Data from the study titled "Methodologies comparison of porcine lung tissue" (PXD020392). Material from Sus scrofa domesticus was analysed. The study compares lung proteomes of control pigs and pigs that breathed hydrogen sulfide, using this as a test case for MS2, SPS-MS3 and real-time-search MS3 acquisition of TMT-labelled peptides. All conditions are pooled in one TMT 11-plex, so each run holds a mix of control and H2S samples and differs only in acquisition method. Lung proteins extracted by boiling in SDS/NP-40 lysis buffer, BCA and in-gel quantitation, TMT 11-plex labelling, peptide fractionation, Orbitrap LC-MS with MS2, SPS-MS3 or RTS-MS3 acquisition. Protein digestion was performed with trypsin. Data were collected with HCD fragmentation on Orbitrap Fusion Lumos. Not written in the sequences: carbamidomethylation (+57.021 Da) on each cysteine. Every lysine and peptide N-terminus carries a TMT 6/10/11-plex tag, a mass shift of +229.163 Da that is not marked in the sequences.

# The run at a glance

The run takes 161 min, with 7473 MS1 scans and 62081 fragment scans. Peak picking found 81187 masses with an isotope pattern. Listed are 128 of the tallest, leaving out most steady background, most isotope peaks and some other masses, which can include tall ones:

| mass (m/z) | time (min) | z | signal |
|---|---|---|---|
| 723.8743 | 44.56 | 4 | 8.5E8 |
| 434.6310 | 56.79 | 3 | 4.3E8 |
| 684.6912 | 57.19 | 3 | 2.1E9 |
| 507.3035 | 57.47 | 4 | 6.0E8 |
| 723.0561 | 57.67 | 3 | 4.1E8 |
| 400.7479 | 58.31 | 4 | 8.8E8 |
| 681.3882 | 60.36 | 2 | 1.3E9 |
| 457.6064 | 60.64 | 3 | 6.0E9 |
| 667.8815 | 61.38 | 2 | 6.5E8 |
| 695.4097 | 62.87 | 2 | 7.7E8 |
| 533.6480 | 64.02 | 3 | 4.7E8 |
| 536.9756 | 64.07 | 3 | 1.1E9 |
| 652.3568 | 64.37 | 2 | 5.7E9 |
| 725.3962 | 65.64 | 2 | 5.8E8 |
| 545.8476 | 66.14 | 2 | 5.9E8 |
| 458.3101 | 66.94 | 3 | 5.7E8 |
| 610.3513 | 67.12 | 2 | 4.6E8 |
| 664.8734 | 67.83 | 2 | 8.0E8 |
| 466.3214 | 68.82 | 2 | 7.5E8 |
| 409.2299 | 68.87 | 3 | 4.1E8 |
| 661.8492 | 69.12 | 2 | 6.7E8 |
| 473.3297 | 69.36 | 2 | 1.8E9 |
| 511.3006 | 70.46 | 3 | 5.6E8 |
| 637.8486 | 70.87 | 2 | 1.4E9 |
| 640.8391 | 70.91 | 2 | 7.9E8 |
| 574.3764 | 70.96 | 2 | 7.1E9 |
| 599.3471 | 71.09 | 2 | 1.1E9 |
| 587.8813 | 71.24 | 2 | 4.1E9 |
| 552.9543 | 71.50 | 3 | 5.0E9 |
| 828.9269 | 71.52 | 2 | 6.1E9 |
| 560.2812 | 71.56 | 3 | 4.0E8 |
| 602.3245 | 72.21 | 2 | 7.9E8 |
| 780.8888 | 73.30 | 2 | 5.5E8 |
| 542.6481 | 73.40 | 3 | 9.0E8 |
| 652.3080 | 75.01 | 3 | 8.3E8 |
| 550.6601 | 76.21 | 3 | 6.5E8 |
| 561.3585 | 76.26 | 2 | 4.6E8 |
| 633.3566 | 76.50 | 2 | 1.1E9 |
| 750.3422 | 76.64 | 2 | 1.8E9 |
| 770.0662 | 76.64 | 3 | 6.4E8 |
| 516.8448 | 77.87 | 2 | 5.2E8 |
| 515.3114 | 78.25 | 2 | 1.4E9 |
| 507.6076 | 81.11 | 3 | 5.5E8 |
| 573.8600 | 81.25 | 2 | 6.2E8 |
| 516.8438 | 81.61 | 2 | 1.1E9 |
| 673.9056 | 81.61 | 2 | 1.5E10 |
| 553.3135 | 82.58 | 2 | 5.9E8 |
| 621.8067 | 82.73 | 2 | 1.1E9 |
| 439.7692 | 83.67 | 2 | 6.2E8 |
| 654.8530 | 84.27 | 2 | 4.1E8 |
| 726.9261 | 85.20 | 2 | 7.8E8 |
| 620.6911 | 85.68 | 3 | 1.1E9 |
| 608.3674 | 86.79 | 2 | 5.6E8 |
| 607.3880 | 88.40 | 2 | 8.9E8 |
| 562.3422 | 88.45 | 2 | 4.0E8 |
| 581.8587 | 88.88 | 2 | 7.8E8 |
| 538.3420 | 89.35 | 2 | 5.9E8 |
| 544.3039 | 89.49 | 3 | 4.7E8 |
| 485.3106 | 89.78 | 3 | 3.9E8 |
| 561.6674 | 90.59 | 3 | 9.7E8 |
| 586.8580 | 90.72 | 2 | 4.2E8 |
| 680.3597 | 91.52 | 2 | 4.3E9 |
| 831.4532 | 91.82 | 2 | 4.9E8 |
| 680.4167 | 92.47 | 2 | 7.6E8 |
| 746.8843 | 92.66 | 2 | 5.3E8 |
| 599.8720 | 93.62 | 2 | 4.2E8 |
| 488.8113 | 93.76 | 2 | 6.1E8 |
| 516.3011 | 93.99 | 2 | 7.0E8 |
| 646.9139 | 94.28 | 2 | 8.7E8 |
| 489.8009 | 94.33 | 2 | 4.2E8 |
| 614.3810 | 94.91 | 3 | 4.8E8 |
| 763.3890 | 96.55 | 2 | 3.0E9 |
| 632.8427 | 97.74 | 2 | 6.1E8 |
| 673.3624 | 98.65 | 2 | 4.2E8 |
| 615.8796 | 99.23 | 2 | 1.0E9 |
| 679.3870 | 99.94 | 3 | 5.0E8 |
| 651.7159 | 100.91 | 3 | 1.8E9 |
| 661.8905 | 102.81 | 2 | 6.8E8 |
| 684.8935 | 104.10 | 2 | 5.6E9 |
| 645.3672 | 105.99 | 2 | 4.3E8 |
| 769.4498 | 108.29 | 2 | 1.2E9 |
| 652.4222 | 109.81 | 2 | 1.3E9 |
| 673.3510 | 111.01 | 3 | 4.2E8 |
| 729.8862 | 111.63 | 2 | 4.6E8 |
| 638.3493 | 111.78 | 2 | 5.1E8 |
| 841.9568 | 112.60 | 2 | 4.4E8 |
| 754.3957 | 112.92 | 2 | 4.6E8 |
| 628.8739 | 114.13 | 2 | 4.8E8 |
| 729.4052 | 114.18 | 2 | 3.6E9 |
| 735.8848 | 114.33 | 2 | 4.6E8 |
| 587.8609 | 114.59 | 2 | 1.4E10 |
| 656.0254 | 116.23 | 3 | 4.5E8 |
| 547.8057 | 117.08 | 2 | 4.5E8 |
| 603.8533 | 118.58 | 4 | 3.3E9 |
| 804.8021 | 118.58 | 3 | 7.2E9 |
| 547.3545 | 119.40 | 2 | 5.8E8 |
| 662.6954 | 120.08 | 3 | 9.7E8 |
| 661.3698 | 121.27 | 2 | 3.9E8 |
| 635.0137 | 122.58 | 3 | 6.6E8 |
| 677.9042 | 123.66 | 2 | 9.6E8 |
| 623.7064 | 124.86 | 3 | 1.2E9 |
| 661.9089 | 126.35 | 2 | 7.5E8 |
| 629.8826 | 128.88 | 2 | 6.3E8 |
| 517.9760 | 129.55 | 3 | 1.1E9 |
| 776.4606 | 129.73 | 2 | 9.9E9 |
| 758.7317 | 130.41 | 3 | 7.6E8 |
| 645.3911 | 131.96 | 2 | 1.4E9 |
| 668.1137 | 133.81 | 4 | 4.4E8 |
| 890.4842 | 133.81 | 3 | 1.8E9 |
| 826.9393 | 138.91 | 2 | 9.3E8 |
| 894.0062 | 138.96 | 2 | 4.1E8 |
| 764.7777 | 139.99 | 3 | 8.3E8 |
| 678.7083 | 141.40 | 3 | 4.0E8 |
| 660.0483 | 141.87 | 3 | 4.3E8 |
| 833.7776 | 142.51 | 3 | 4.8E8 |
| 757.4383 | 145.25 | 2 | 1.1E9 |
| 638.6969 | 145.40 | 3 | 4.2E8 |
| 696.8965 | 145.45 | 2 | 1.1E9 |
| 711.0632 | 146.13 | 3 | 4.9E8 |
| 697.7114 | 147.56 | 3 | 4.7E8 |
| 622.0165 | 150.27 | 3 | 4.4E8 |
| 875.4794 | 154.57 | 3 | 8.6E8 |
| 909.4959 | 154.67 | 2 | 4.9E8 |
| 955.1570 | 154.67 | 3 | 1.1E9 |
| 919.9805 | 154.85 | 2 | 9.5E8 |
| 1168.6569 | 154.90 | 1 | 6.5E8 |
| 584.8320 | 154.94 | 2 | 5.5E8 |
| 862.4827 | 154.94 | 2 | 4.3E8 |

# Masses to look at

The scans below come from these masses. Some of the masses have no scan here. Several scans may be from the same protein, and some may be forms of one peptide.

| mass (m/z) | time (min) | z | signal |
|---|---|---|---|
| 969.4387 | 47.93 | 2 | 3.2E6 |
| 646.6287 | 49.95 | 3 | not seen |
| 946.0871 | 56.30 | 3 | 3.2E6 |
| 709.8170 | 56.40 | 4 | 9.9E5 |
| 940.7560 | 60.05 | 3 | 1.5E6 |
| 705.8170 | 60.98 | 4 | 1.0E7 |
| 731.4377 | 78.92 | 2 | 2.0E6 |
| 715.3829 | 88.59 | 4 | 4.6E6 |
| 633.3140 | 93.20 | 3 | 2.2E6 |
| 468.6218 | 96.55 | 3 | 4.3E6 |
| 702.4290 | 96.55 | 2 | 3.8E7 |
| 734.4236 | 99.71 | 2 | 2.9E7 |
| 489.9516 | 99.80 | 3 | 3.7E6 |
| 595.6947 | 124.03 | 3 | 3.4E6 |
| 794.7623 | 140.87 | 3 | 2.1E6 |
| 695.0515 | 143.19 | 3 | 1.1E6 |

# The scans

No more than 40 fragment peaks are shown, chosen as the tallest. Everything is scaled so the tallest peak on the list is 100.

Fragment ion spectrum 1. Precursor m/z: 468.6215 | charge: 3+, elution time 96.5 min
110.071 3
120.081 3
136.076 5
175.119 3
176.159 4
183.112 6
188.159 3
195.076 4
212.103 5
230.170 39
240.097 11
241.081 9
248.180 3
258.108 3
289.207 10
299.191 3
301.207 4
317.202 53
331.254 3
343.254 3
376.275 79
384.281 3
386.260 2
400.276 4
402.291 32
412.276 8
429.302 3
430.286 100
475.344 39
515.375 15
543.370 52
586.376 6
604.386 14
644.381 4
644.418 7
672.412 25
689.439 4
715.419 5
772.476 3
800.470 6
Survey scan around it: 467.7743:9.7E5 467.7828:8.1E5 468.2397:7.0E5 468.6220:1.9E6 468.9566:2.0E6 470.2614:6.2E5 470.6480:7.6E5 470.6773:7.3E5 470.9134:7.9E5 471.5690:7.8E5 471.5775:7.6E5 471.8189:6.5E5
Plausible peptides: {"SLIEQEVK": "tentative, 50%", "SLLEQEVK": "tentative, 50%"}
I/L variants: identical fragment masses.
Protein: Acyl-protein thioesterase 1 (LYPLA1, A0A0B8RTH9)
Marked peaks, taking the likeliest candidate:
b2 430.29
y1 376.28
b1 317.20
b3 543.37
y2 475.34
whole tag 230.17
a2 402.29
b4 672.41
a3 515.38
y3 604.39
internal-EQ-18 240.10
a1 289.21
b2-18 412.28
a4 644.42
y3-18 586.38
b5 800.47
y4-17 715.42
a5 772.48
internal-EQ 258.11

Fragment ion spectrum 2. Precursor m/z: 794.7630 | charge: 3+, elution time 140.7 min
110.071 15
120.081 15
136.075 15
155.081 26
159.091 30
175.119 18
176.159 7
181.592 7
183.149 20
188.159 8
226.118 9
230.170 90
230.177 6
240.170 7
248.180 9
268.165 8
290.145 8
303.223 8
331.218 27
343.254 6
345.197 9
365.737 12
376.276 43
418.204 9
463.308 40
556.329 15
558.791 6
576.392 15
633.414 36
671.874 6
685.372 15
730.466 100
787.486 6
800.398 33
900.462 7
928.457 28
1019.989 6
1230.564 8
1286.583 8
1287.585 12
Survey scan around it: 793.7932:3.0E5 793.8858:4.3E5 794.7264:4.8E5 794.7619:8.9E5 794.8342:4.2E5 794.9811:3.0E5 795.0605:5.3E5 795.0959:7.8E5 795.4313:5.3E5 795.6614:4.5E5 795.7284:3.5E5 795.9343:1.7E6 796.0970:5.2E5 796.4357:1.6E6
Plausible peptides: {"TPQEDQWDGVGPIPGLSK": "firm, 99%"}
Protein: Plakophilin 4 (PKP4, A0A8D0RDA4)
Marked peaks:
y5 730.47
whole tag 230.17
y1 376.28
y2 463.31
y4 633.41
b5 800.40
W immonium 159.09
b6 928.46
b1 331.22
internal-GP 155.08
y3 576.39
b4 685.37
b3 556.33
y5^2 365.74
b9 iso1 1287.59
internal-PQ 226.12
a1 303.22
internal-GPI 268.17
b9 1286.58
a6 900.46

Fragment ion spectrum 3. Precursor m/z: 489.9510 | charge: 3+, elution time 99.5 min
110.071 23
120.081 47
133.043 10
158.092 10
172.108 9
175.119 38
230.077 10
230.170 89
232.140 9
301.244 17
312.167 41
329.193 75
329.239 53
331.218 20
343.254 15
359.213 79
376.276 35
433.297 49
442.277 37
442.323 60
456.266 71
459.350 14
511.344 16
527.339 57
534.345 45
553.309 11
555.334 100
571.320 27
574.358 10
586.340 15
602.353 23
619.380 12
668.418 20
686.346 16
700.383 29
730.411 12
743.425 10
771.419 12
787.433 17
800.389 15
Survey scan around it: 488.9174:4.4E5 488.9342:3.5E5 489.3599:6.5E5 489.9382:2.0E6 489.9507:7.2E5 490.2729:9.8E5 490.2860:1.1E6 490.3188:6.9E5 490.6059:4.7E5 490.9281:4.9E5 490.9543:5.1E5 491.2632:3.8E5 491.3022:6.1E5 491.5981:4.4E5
Plausible peptides: {"VICQGFTGK": "firm, 99%"}
Protein: Succinate--CoA ligase [ADP/GDP-forming] subunit alpha, mitochondrial (SUCLG1, O19069)
Marked peaks:
whole tag 230.17
b2 442.32
b1 329.24
y2 433.30
F immonium 120.08
y3 534.35
y1 376.28
b3 602.35
a1 301.24
b5 787.43
b4 730.41
a3 574.36
C(cam) immonium 133.04
Likely also present: EPVLNDELPGR, charge 3, m/z 489.94; its peaks: y1 175.12, y2 232.14, y3 329.19, y4 442.28, b2 456.27, b3 555.33, y5 571.32, b4 668.42, y6 686.35, y7 800.39

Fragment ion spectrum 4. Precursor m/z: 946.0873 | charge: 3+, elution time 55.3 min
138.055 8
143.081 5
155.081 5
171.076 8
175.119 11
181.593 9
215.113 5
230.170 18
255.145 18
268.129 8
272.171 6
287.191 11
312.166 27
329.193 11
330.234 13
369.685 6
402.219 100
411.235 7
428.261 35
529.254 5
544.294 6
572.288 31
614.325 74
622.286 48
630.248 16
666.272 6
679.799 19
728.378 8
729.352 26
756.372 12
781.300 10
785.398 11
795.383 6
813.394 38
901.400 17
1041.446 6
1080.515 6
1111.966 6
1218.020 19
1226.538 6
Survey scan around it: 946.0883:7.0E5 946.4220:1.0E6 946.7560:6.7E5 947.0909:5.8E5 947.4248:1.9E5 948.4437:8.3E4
Plausible peptides: {"GDP[+15.9949]GPSGPP[+15.9949]GP[+15.9949]P[+15.9949]GDDGERGDDGEVGPR": "fair, 65%", "none of these": "speculative, 35%"}
Protein: Fibrillar collagen NC1 domain-containing protein (A0A8D1RWC2), if the peptide is right
Marked peaks:
b2 402.22
y6 614.33
y12^2 622.29
b7 813.39
y4 428.26
b4 572.29
y3-17 312.17
y7 729.35
y25^2 1218.02
y13^2 679.80
whole tag 230.17
y2-17 255.15
y9 901.40
b6 756.37
b1 287.19
y1 175.12
y3 329.19
a7 785.40
internal-P[+15.9949]GP 268.13
a6 728.38
internal-P[+15.9949]G 171.08
y4-17 411.24
y12-17 1226.54
b10 1080.52
b21^2 1111.97
b7-18 795.38
a4 544.29
y2 272.17
internal-GP 155.08
internal-P[+15.9949]G-28 143.08
y10^2 529.25

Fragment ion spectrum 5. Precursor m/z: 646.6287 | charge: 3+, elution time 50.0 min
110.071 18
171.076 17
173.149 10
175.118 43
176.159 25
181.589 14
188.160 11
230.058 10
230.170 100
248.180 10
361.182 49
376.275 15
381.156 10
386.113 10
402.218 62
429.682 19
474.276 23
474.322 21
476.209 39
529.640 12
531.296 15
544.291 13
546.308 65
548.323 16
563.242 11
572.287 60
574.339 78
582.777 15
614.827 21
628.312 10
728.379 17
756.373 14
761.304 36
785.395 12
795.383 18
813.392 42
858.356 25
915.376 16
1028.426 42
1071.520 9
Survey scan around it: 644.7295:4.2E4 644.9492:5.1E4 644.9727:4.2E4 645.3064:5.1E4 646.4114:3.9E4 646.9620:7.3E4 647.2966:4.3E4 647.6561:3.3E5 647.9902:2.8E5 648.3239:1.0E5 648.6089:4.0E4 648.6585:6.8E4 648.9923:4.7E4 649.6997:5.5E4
Plausible peptides: {"GDP[+15.9949]GPSGPP[+15.9949]GPP[+15.9949]GDDGER": "fair, 75%", "none of these": "speculative, 25%"}
Protein: Fibrillar collagen NC1 domain-containing protein (A0A8D1RWC2), if the peptide is right
Marked peaks:
whole tag 230.17
b2 402.22
b4 572.29
y3 361.18
y1 175.12
b7 813.39
y10 1028.43
y4 476.21
y7 761.30
y8 858.36
y8^2 429.68
b7-18 795.38
a6 728.38
internal-P[+15.9949]G 171.08
y9 915.38
b6 756.37
a4 544.29
a7 785.40
y11^2 563.24
y7^2 381.16

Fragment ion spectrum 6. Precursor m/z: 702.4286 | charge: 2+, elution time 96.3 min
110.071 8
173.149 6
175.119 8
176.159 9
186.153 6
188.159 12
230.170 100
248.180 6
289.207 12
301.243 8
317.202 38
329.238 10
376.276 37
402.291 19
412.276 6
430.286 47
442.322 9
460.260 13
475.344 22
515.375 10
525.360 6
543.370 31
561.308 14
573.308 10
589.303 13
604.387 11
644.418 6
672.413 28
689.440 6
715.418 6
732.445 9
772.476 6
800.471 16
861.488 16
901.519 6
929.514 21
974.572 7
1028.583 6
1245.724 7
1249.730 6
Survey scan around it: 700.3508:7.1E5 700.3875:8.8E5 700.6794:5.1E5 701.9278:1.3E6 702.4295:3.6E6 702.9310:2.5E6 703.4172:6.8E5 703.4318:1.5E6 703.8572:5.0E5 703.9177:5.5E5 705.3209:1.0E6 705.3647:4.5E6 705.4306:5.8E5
Plausible peptides: {"SLIEQEVK": "tentative, 50%", "SLLEQEVK": "tentative, 50%"}
I/L variants: identical fragment masses.
Protein: Acyl-protein thioesterase 1 (LYPLA1, A0A0B8RTH9)
Marked peaks, taking the likeliest candidate:
whole tag 230.17
b2 430.29
b1 317.20
y1 376.28
b3 543.37
b4 672.41
y2 475.34
b6 929.51
a2 402.29
y5 861.49
b5 800.47
a1 289.21
y3 604.39
a3 515.38
y4 732.45
y6 974.57
a6 901.52
b3-18 525.36
a5 772.48
a4 644.42
b2-18 412.28
b7 1028.58
y4-17 715.42

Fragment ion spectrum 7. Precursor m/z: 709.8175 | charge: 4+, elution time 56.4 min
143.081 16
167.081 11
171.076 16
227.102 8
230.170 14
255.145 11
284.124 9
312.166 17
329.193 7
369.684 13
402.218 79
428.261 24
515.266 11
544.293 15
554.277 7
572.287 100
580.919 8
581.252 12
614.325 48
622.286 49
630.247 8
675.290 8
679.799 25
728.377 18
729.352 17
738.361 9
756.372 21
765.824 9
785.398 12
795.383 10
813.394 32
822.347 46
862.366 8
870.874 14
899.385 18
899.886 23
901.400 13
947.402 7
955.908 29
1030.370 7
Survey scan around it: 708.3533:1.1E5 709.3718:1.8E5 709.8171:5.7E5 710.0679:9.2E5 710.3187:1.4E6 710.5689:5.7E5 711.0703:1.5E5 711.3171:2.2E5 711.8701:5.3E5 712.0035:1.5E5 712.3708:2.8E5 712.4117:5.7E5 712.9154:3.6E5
Plausible peptides: {"GDP[+15.9949]GPSGP[+15.9949]P[+15.9949]GPP[+15.9949]GDDGERGDDGEVGPR": "good, 90%"}
Protein: Fibrillar collagen NC1 domain-containing protein (A0A8D1RWC2)
Marked peaks:
b4 572.29
b2 402.22
y12^2 622.29
y6 614.33
y16^2 822.35
b7 813.39
y19^2 955.91
y13^2 679.80
y4 428.26
y18^2 iso1 899.89
b6 756.37
a6 728.38
y18^2 899.39
y7 729.35
y3-17 312.17
internal-P[+15.9949]G 171.08
internal-P[+15.9949]G-28 143.08
a4 544.29
y17^2 870.87
whole tag 230.17
y9 901.40
y24^4 581.25
a7 785.40
y2-17 255.15
b3 515.27
b7-18 795.38
y15^2 765.82
internal-GP[+15.9949]P[+15.9949] 284.12
b6-18 738.36
y20^3 675.29
internal-P[+15.9949]P[+15.9949] 227.10
y17^3 580.92
y17-17^2 862.37
y3 329.19
b4-18 554.28
y19-17^2 947.40

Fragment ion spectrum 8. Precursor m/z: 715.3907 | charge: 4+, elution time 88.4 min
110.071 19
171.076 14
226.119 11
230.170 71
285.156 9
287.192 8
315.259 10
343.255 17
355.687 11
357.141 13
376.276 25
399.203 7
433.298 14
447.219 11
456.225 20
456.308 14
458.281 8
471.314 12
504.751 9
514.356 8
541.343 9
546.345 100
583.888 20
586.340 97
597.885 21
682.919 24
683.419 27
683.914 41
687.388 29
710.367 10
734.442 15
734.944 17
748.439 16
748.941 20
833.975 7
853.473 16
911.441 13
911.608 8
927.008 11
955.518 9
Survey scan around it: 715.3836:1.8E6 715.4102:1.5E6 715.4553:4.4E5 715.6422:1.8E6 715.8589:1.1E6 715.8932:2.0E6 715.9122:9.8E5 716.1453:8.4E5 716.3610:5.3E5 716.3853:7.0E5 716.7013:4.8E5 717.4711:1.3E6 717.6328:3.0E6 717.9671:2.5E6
Plausible peptides: {"GPLGKP[+15.9949]GLP[+15.9949]GMP[+15.9949]GADGPP[+15.9949]GHP[+15.9949]GK": "speculative, 35%", "none of these": "fair, 65%"}
Protein: Fibrillar collagen NC1 domain-containing protein (A0A8D1RWC2), if the peptide is right
Marked peaks:
y3 546.35
whole tag 230.17
b10^2 iso1 683.42
y1 376.28
b10^2 682.92
b8^2 597.89
b11^2 iso1 748.94
H immonium 110.07
b11^2 748.44
y6 853.47
y2 433.30
b5^2 456.31
internal-P[+15.9949]GAD 357.14
b7^2 541.34
b1 287.19
b5 911.61

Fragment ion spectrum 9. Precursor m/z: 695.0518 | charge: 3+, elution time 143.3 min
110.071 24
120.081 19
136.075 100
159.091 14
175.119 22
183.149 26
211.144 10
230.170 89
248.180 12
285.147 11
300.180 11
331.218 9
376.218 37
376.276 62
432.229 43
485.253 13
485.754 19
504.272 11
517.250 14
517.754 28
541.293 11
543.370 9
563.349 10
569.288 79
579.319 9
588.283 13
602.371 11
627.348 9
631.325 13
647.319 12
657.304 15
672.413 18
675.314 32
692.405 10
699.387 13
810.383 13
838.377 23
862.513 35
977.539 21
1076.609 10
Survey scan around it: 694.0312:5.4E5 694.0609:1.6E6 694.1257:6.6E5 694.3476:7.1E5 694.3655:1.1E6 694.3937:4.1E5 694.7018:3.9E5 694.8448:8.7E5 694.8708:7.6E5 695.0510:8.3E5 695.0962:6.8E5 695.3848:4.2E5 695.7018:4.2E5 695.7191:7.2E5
Plausible peptides: {"SDHPIIDVN[+0.9840]GIIVFGTR": "firm, 99%"}
Protein: Fibrillar collagen NC1 domain-containing protein (A0A8D1RWC2)
Marked peaks:
whole tag 230.17
b3 569.29
b2 432.23
y8 862.51
H immonium 110.07
y1 175.12
y9 977.54
F immonium 120.08
a3 541.29
b7^2 504.27
b3^2 285.15
y6 692.41
y10 1076.61
y5 579.32

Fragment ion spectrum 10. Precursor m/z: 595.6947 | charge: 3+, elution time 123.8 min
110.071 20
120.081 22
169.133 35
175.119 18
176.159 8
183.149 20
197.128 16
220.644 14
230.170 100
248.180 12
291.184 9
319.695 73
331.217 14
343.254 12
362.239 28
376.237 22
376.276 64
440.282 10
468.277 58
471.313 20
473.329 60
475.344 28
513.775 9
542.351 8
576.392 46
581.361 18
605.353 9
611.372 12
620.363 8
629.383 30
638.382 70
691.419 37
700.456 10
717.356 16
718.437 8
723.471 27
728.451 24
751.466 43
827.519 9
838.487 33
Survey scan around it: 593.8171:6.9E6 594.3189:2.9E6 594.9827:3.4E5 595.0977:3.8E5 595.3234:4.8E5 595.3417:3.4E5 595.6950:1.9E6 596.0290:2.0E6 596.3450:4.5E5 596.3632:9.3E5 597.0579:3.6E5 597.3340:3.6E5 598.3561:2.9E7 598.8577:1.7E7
Plausible peptides: {"THLGLPVFN[+0.9840]TVK": "firm, 99%"}
Protein: Succinate--CoA ligase [ADP/GDP-forming] subunit alpha, mitochondrial (SUCLG1, O19069)
Marked peaks:
whole tag 230.17
b4^2 319.70
b4 638.38
y1 376.28
b2 468.28
y3 576.39
b5 751.47
y4 691.42
internal-PV-28 169.13
y5 838.49
y2 475.34
a5 723.47
b5^2 376.24
F immonium 120.08
H immonium 110.07
b3 581.36
internal-PV 197.13
b1 331.22
a2 440.28
b3^2 291.18

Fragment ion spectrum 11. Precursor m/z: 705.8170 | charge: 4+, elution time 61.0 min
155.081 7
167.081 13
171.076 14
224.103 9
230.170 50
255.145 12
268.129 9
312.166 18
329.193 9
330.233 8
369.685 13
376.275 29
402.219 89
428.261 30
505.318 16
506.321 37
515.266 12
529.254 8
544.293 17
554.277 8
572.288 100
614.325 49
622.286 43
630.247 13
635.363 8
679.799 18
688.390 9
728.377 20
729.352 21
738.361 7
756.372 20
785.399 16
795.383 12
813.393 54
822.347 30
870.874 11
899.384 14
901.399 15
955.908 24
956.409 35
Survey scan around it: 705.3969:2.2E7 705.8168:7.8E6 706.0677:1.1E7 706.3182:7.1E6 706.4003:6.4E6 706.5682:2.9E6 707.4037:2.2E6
Compared with scan 7, the neutral mass is about 16.00 Da lighter. Shared peaks include that scan's y7, y9, y12^2, y13^2, y16^2, y17^2, y18^2 and y19^2.
Plausible peptides: {"GDP[+15.9949]GPSGPP[+15.9949]GPP[+15.9949]GDDGERGDDGEVGPR": "fair, 75%", "none of these": "speculative, 25%"}
Protein: Fibrillar collagen NC1 domain-containing protein (A0A8D1RWC2), if the peptide is right
Marked peaks:
b4 572.29
b2 402.22
b7 813.39
whole tag 230.17
y6 614.33
y12^2 622.29
y19^2 iso1 956.41
y4 428.26
y16^2 822.35
y19^2 955.91
y7 729.35
b6 756.37
a6 728.38
y3-17 312.17
y13^2 679.80
a4 544.29
a7 785.40
y9 901.40
internal-P[+15.9949]G 171.08
y18^2 899.38
y2-17 255.15
b7-18 795.38
b3 515.27
y17^2 870.87
internal-P[+15.9949]GP 268.13
y3 329.19
y10^2 529.25
b4-18 554.28
internal-GP 155.08
b6-18 738.36

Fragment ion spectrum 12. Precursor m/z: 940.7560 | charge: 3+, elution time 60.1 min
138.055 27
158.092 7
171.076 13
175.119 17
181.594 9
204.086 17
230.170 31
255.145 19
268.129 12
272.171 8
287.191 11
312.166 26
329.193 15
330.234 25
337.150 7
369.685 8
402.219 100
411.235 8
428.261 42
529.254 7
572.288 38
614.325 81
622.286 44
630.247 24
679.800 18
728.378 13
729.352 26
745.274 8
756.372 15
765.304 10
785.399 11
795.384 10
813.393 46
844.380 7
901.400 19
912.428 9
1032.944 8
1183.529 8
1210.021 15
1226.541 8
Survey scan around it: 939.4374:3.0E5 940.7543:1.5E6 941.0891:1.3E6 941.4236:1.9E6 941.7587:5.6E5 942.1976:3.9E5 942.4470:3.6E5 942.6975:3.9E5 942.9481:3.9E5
Relative to scan 7, this peptide measures about 15.99 Da lighter. Recurring here: scan 7's b7, y3, y4, y6, y7, y9, y12^2 and y13^2.
Plausible peptides: {"GDP[+15.9949]GPSGPP[+15.9949]GPP[+15.9949]GDDGERGDDGEVGPR": "tentative, 60%", "none of these": "tentative, 40%"}
Protein: Fibrillar collagen NC1 domain-containing protein (A0A8D1RWC2), if the peptide is right
Marked peaks:
b2 402.22
y6 614.33
b7 813.39
y12^2 622.29
y4 428.26
b4 572.29
whole tag 230.17
y7 729.35
y3-17 312.17
y9 901.40
y2-17 255.15
y13^2 679.80
y1 175.12
y25^2 1210.02
b6 756.37
y3 329.19
internal-P[+15.9949]G 171.08
a6 728.38
internal-P[+15.9949]GP 268.13
a7 785.40
b1 287.19
b7-18 795.38
y2 272.17
y4-17 411.24
y21^2 1032.94
y12-17 1226.54
y8 844.38
y1-17 158.09
y10^2 529.25

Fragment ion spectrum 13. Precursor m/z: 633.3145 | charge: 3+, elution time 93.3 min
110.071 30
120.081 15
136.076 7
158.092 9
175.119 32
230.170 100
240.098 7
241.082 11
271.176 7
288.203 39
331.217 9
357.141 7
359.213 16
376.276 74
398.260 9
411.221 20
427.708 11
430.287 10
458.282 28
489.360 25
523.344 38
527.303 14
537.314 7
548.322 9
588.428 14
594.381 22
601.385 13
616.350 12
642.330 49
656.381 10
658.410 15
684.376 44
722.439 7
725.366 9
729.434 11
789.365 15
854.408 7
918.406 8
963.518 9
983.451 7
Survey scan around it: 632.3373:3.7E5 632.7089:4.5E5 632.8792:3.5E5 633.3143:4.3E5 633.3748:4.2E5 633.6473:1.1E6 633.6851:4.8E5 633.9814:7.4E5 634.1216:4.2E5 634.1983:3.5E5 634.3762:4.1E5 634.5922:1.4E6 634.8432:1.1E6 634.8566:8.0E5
Plausible peptides: {"PAEDM[+15.9949]EEEQAFK": "firm, 99%"}
Protein: Heterogeneous nuclear ribonucleoprotein K (HNRNPK, A0A8D0RY22)
Marked peaks:
whole tag 230.17
y1 376.28
b4 642.33
y2 523.34
y3 594.38
F immonium 120.08
b5 789.37
b3 527.30
b5-64 725.37
b2 398.26
b6 918.41
b6-64 854.41
b7-64 983.45
y4 722.44

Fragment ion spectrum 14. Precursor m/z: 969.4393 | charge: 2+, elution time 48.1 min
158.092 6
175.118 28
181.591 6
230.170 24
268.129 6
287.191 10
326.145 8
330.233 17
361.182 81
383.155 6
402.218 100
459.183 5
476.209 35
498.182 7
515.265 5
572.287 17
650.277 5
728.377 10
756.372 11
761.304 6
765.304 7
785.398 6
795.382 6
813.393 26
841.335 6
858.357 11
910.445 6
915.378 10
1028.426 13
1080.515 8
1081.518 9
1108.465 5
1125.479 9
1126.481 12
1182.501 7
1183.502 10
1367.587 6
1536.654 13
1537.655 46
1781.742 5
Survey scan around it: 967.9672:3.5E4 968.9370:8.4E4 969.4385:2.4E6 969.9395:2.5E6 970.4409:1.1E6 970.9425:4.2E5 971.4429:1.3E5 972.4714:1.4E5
Compared with scan 7, this peptide measures about 898.38 Da lighter. The peaks in common include scan 7's b2, b3, b4, b6 and b7.
Plausible peptides: {"GDP[+15.9949]GPSGPP[+15.9949]GPP[+15.9949]GDDGER": "fair, 75%", "none of these": "speculative, 25%"}
Protein: Fibrillar collagen NC1 domain-containing protein (A0A8D1RWC2), if the peptide is right
Marked peaks:
b2 402.22
y3 361.18
y4 476.21
y1 175.12
b7 813.39
whole tag 230.17
b4 572.29
y10 1028.43
y16 1536.65
y11 iso1 1126.48
b6 756.37
y8 858.36
y12 iso1 1183.50
a6 728.38
b1 287.19
y9 915.38
b10 iso1 1081.52
y11 1125.48
b10 1080.52
y12 1182.50
internal-PP[+15.9949]GDD 498.18
y7 761.30
y8-17 841.34
a7 785.40
internal-DP[+15.9949]GP 383.16
b8 910.45
y1-17 158.09
internal-P[+15.9949]GP 268.13
b7-18 795.38
y4-17 459.18
b3 515.27

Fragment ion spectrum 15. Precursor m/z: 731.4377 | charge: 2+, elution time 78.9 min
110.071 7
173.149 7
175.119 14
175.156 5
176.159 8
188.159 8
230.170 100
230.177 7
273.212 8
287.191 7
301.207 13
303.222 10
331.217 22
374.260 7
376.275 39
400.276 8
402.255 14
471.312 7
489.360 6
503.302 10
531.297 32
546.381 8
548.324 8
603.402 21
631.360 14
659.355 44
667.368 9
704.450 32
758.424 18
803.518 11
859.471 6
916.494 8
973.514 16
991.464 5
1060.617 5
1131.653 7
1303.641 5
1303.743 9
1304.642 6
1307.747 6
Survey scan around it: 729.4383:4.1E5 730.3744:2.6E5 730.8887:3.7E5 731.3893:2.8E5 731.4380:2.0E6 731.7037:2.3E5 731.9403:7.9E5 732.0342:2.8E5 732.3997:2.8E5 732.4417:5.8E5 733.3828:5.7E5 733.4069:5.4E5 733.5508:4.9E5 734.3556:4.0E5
Plausible peptides: {"TAEQVTGGIK": "firm, 99%"}
Protein: Platelet-activating factor acetylhydrolase IB subunit alpha1 (PAFAH1B3, F1RGI2)
Marked peaks:
whole tag 230.17
b4 659.36
y1 376.28
b3 531.30
y5 704.45
b1 331.22
y4 603.40
b5 758.42
b8 973.51
b2 402.26
a4 631.36
y6 803.52
a1 303.22
a3 503.30
y3 546.38
b7 916.49
a2 374.26
y9 1131.65
b6 859.47
y2 489.36
y8 1060.62

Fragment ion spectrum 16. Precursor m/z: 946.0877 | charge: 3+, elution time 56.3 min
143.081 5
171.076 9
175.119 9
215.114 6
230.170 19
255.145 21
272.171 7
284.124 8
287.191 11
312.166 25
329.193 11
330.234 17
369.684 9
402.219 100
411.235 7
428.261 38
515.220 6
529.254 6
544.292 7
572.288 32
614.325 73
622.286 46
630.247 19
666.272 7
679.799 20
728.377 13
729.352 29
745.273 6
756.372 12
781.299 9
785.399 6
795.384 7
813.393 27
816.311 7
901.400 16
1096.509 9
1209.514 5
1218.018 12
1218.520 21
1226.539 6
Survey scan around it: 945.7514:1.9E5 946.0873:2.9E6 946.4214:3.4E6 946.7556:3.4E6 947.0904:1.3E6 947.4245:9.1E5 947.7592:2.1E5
The same neutral mass as scan 7, at another charge and at about the same time. Recurring here: scan 7's b7, y3, y4, y6, y7, y9, y12^2 and y13^2.
Plausible peptides: {"GDP[+15.9949]GPSGP[+15.9949]P[+15.9949]GPP[+15.9949]GDDGERGDDGEVGPR": "fair, 65%", "none of these": "speculative, 35%"}
Protein: Fibrillar collagen NC1 domain-containing protein (A0A8D1RWC2), if the peptide is right
Marked peaks:
b2 402.22
y6 614.33
y12^2 622.29
y4 428.26
b4 572.29
y7 729.35
b7 813.39
y3-17 312.17
y2-17 255.15
y25^2 iso1 1218.52
y13^2 679.80
whole tag 230.17
y9 901.40
a6 728.38
b6 756.37
y25^2 1218.02
b1 287.19
y3 329.19
y1 175.12
b10 1096.51
internal-P[+15.9949]G 171.08
internal-GP[+15.9949]P[+15.9949] 284.12
b7-18 795.38
y4-17 411.24
a4 544.29
y2 272.17
y10^2 529.25
a7 785.40
y12-17 1226.54
y25-17^2 1209.51
internal-P[+15.9949]G-28 143.08

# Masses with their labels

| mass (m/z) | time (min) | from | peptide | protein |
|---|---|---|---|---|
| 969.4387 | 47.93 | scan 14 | GDP[+15.9949]GPSGPP[+15.9949]GPP[+15.9949]GDDGER (uncertain) | Fibrillar collagen NC1 domain-containing protein (A0A8D1RWC2), if the peptide is right |
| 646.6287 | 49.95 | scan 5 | GDP[+15.9949]GPSGPP[+15.9949]GPP[+15.9949]GDDGER (uncertain) | Fibrillar collagen NC1 domain-containing protein (A0A8D1RWC2), if the peptide is right |
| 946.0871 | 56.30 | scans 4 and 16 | GDP[+15.9949]GPSGP[+15.9949]P[+15.9949]GPP[+15.9949]GDDGERGDDGEVGPR (uncertain) | Fibrillar collagen NC1 domain-containing protein (A0A8D1RWC2), if the peptide is right |
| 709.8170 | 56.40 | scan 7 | GDP[+15.9949]GPSGP[+15.9949]P[+15.9949]GPP[+15.9949]GDDGERGDDGEVGPR | Fibrillar collagen NC1 domain-containing protein (A0A8D1RWC2) |
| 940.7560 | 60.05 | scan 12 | GDP[+15.9949]GPSGPP[+15.9949]GPP[+15.9949]GDDGERGDDGEVGPR (uncertain) | Fibrillar collagen NC1 domain-containing protein (A0A8D1RWC2), if the peptide is right |
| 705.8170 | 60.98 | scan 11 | GDP[+15.9949]GPSGPP[+15.9949]GPP[+15.9949]GDDGERGDDGEVGPR (uncertain) | Fibrillar collagen NC1 domain-containing protein (A0A8D1RWC2), if the peptide is right |
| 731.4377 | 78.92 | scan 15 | TAEQVTGGIK | PAFAH1B3 |
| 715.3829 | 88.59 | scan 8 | GPLGKP[+15.9949]GLP[+15.9949]GMP[+15.9949]GADGPP[+15.9949]GHP[+15.9949]GK (only a guess) | Fibrillar collagen NC1 domain-containing protein (A0A8D1RWC2), if the peptide is right |
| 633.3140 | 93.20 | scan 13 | PAEDM[+15.9949]EEEQAFK | HNRNPK |
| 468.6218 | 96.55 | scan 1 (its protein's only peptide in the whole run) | SLIEQEVK (I or L uncertain) | LYPLA1 (rests on one peptide) |
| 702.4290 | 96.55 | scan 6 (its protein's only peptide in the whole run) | SLIEQEVK (I or L uncertain) | LYPLA1 (rests on one peptide) |
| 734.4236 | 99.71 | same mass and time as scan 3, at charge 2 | VICQGFTGK | SUCLG1 |
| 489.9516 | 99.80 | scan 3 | VICQGFTGK | SUCLG1 |
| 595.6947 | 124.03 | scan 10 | THLGLPVFN[+0.9840]TVK | SUCLG1 |
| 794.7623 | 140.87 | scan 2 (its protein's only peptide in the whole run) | TPQEDQWDGVGPIPGLSK | PKP4 (rests on one peptide) |
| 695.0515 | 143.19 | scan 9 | SDHPIIDVN[+0.9840]GIIVFGTR | Fibrillar collagen NC1 domain-containing protein (A0A8D1RWC2) |

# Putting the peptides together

- Scans 3 and 10: 2 peptides of Succinate--CoA ligase [ADP/GDP-forming] subunit alpha, mitochondrial (SUCLG1, O19069). These scans cover residues 58-66 and 94-105 of its 346 residues.
- Scans 7 and 9: 2 peptides of Fibrillar collagen NC1 domain-containing protein (A0A8D1RWC2). These scans cover residues 280-296 and 731-757 of its 1923 residues. Scans 4, 5, 8, 11, 12, 14 and 16 may belong here too.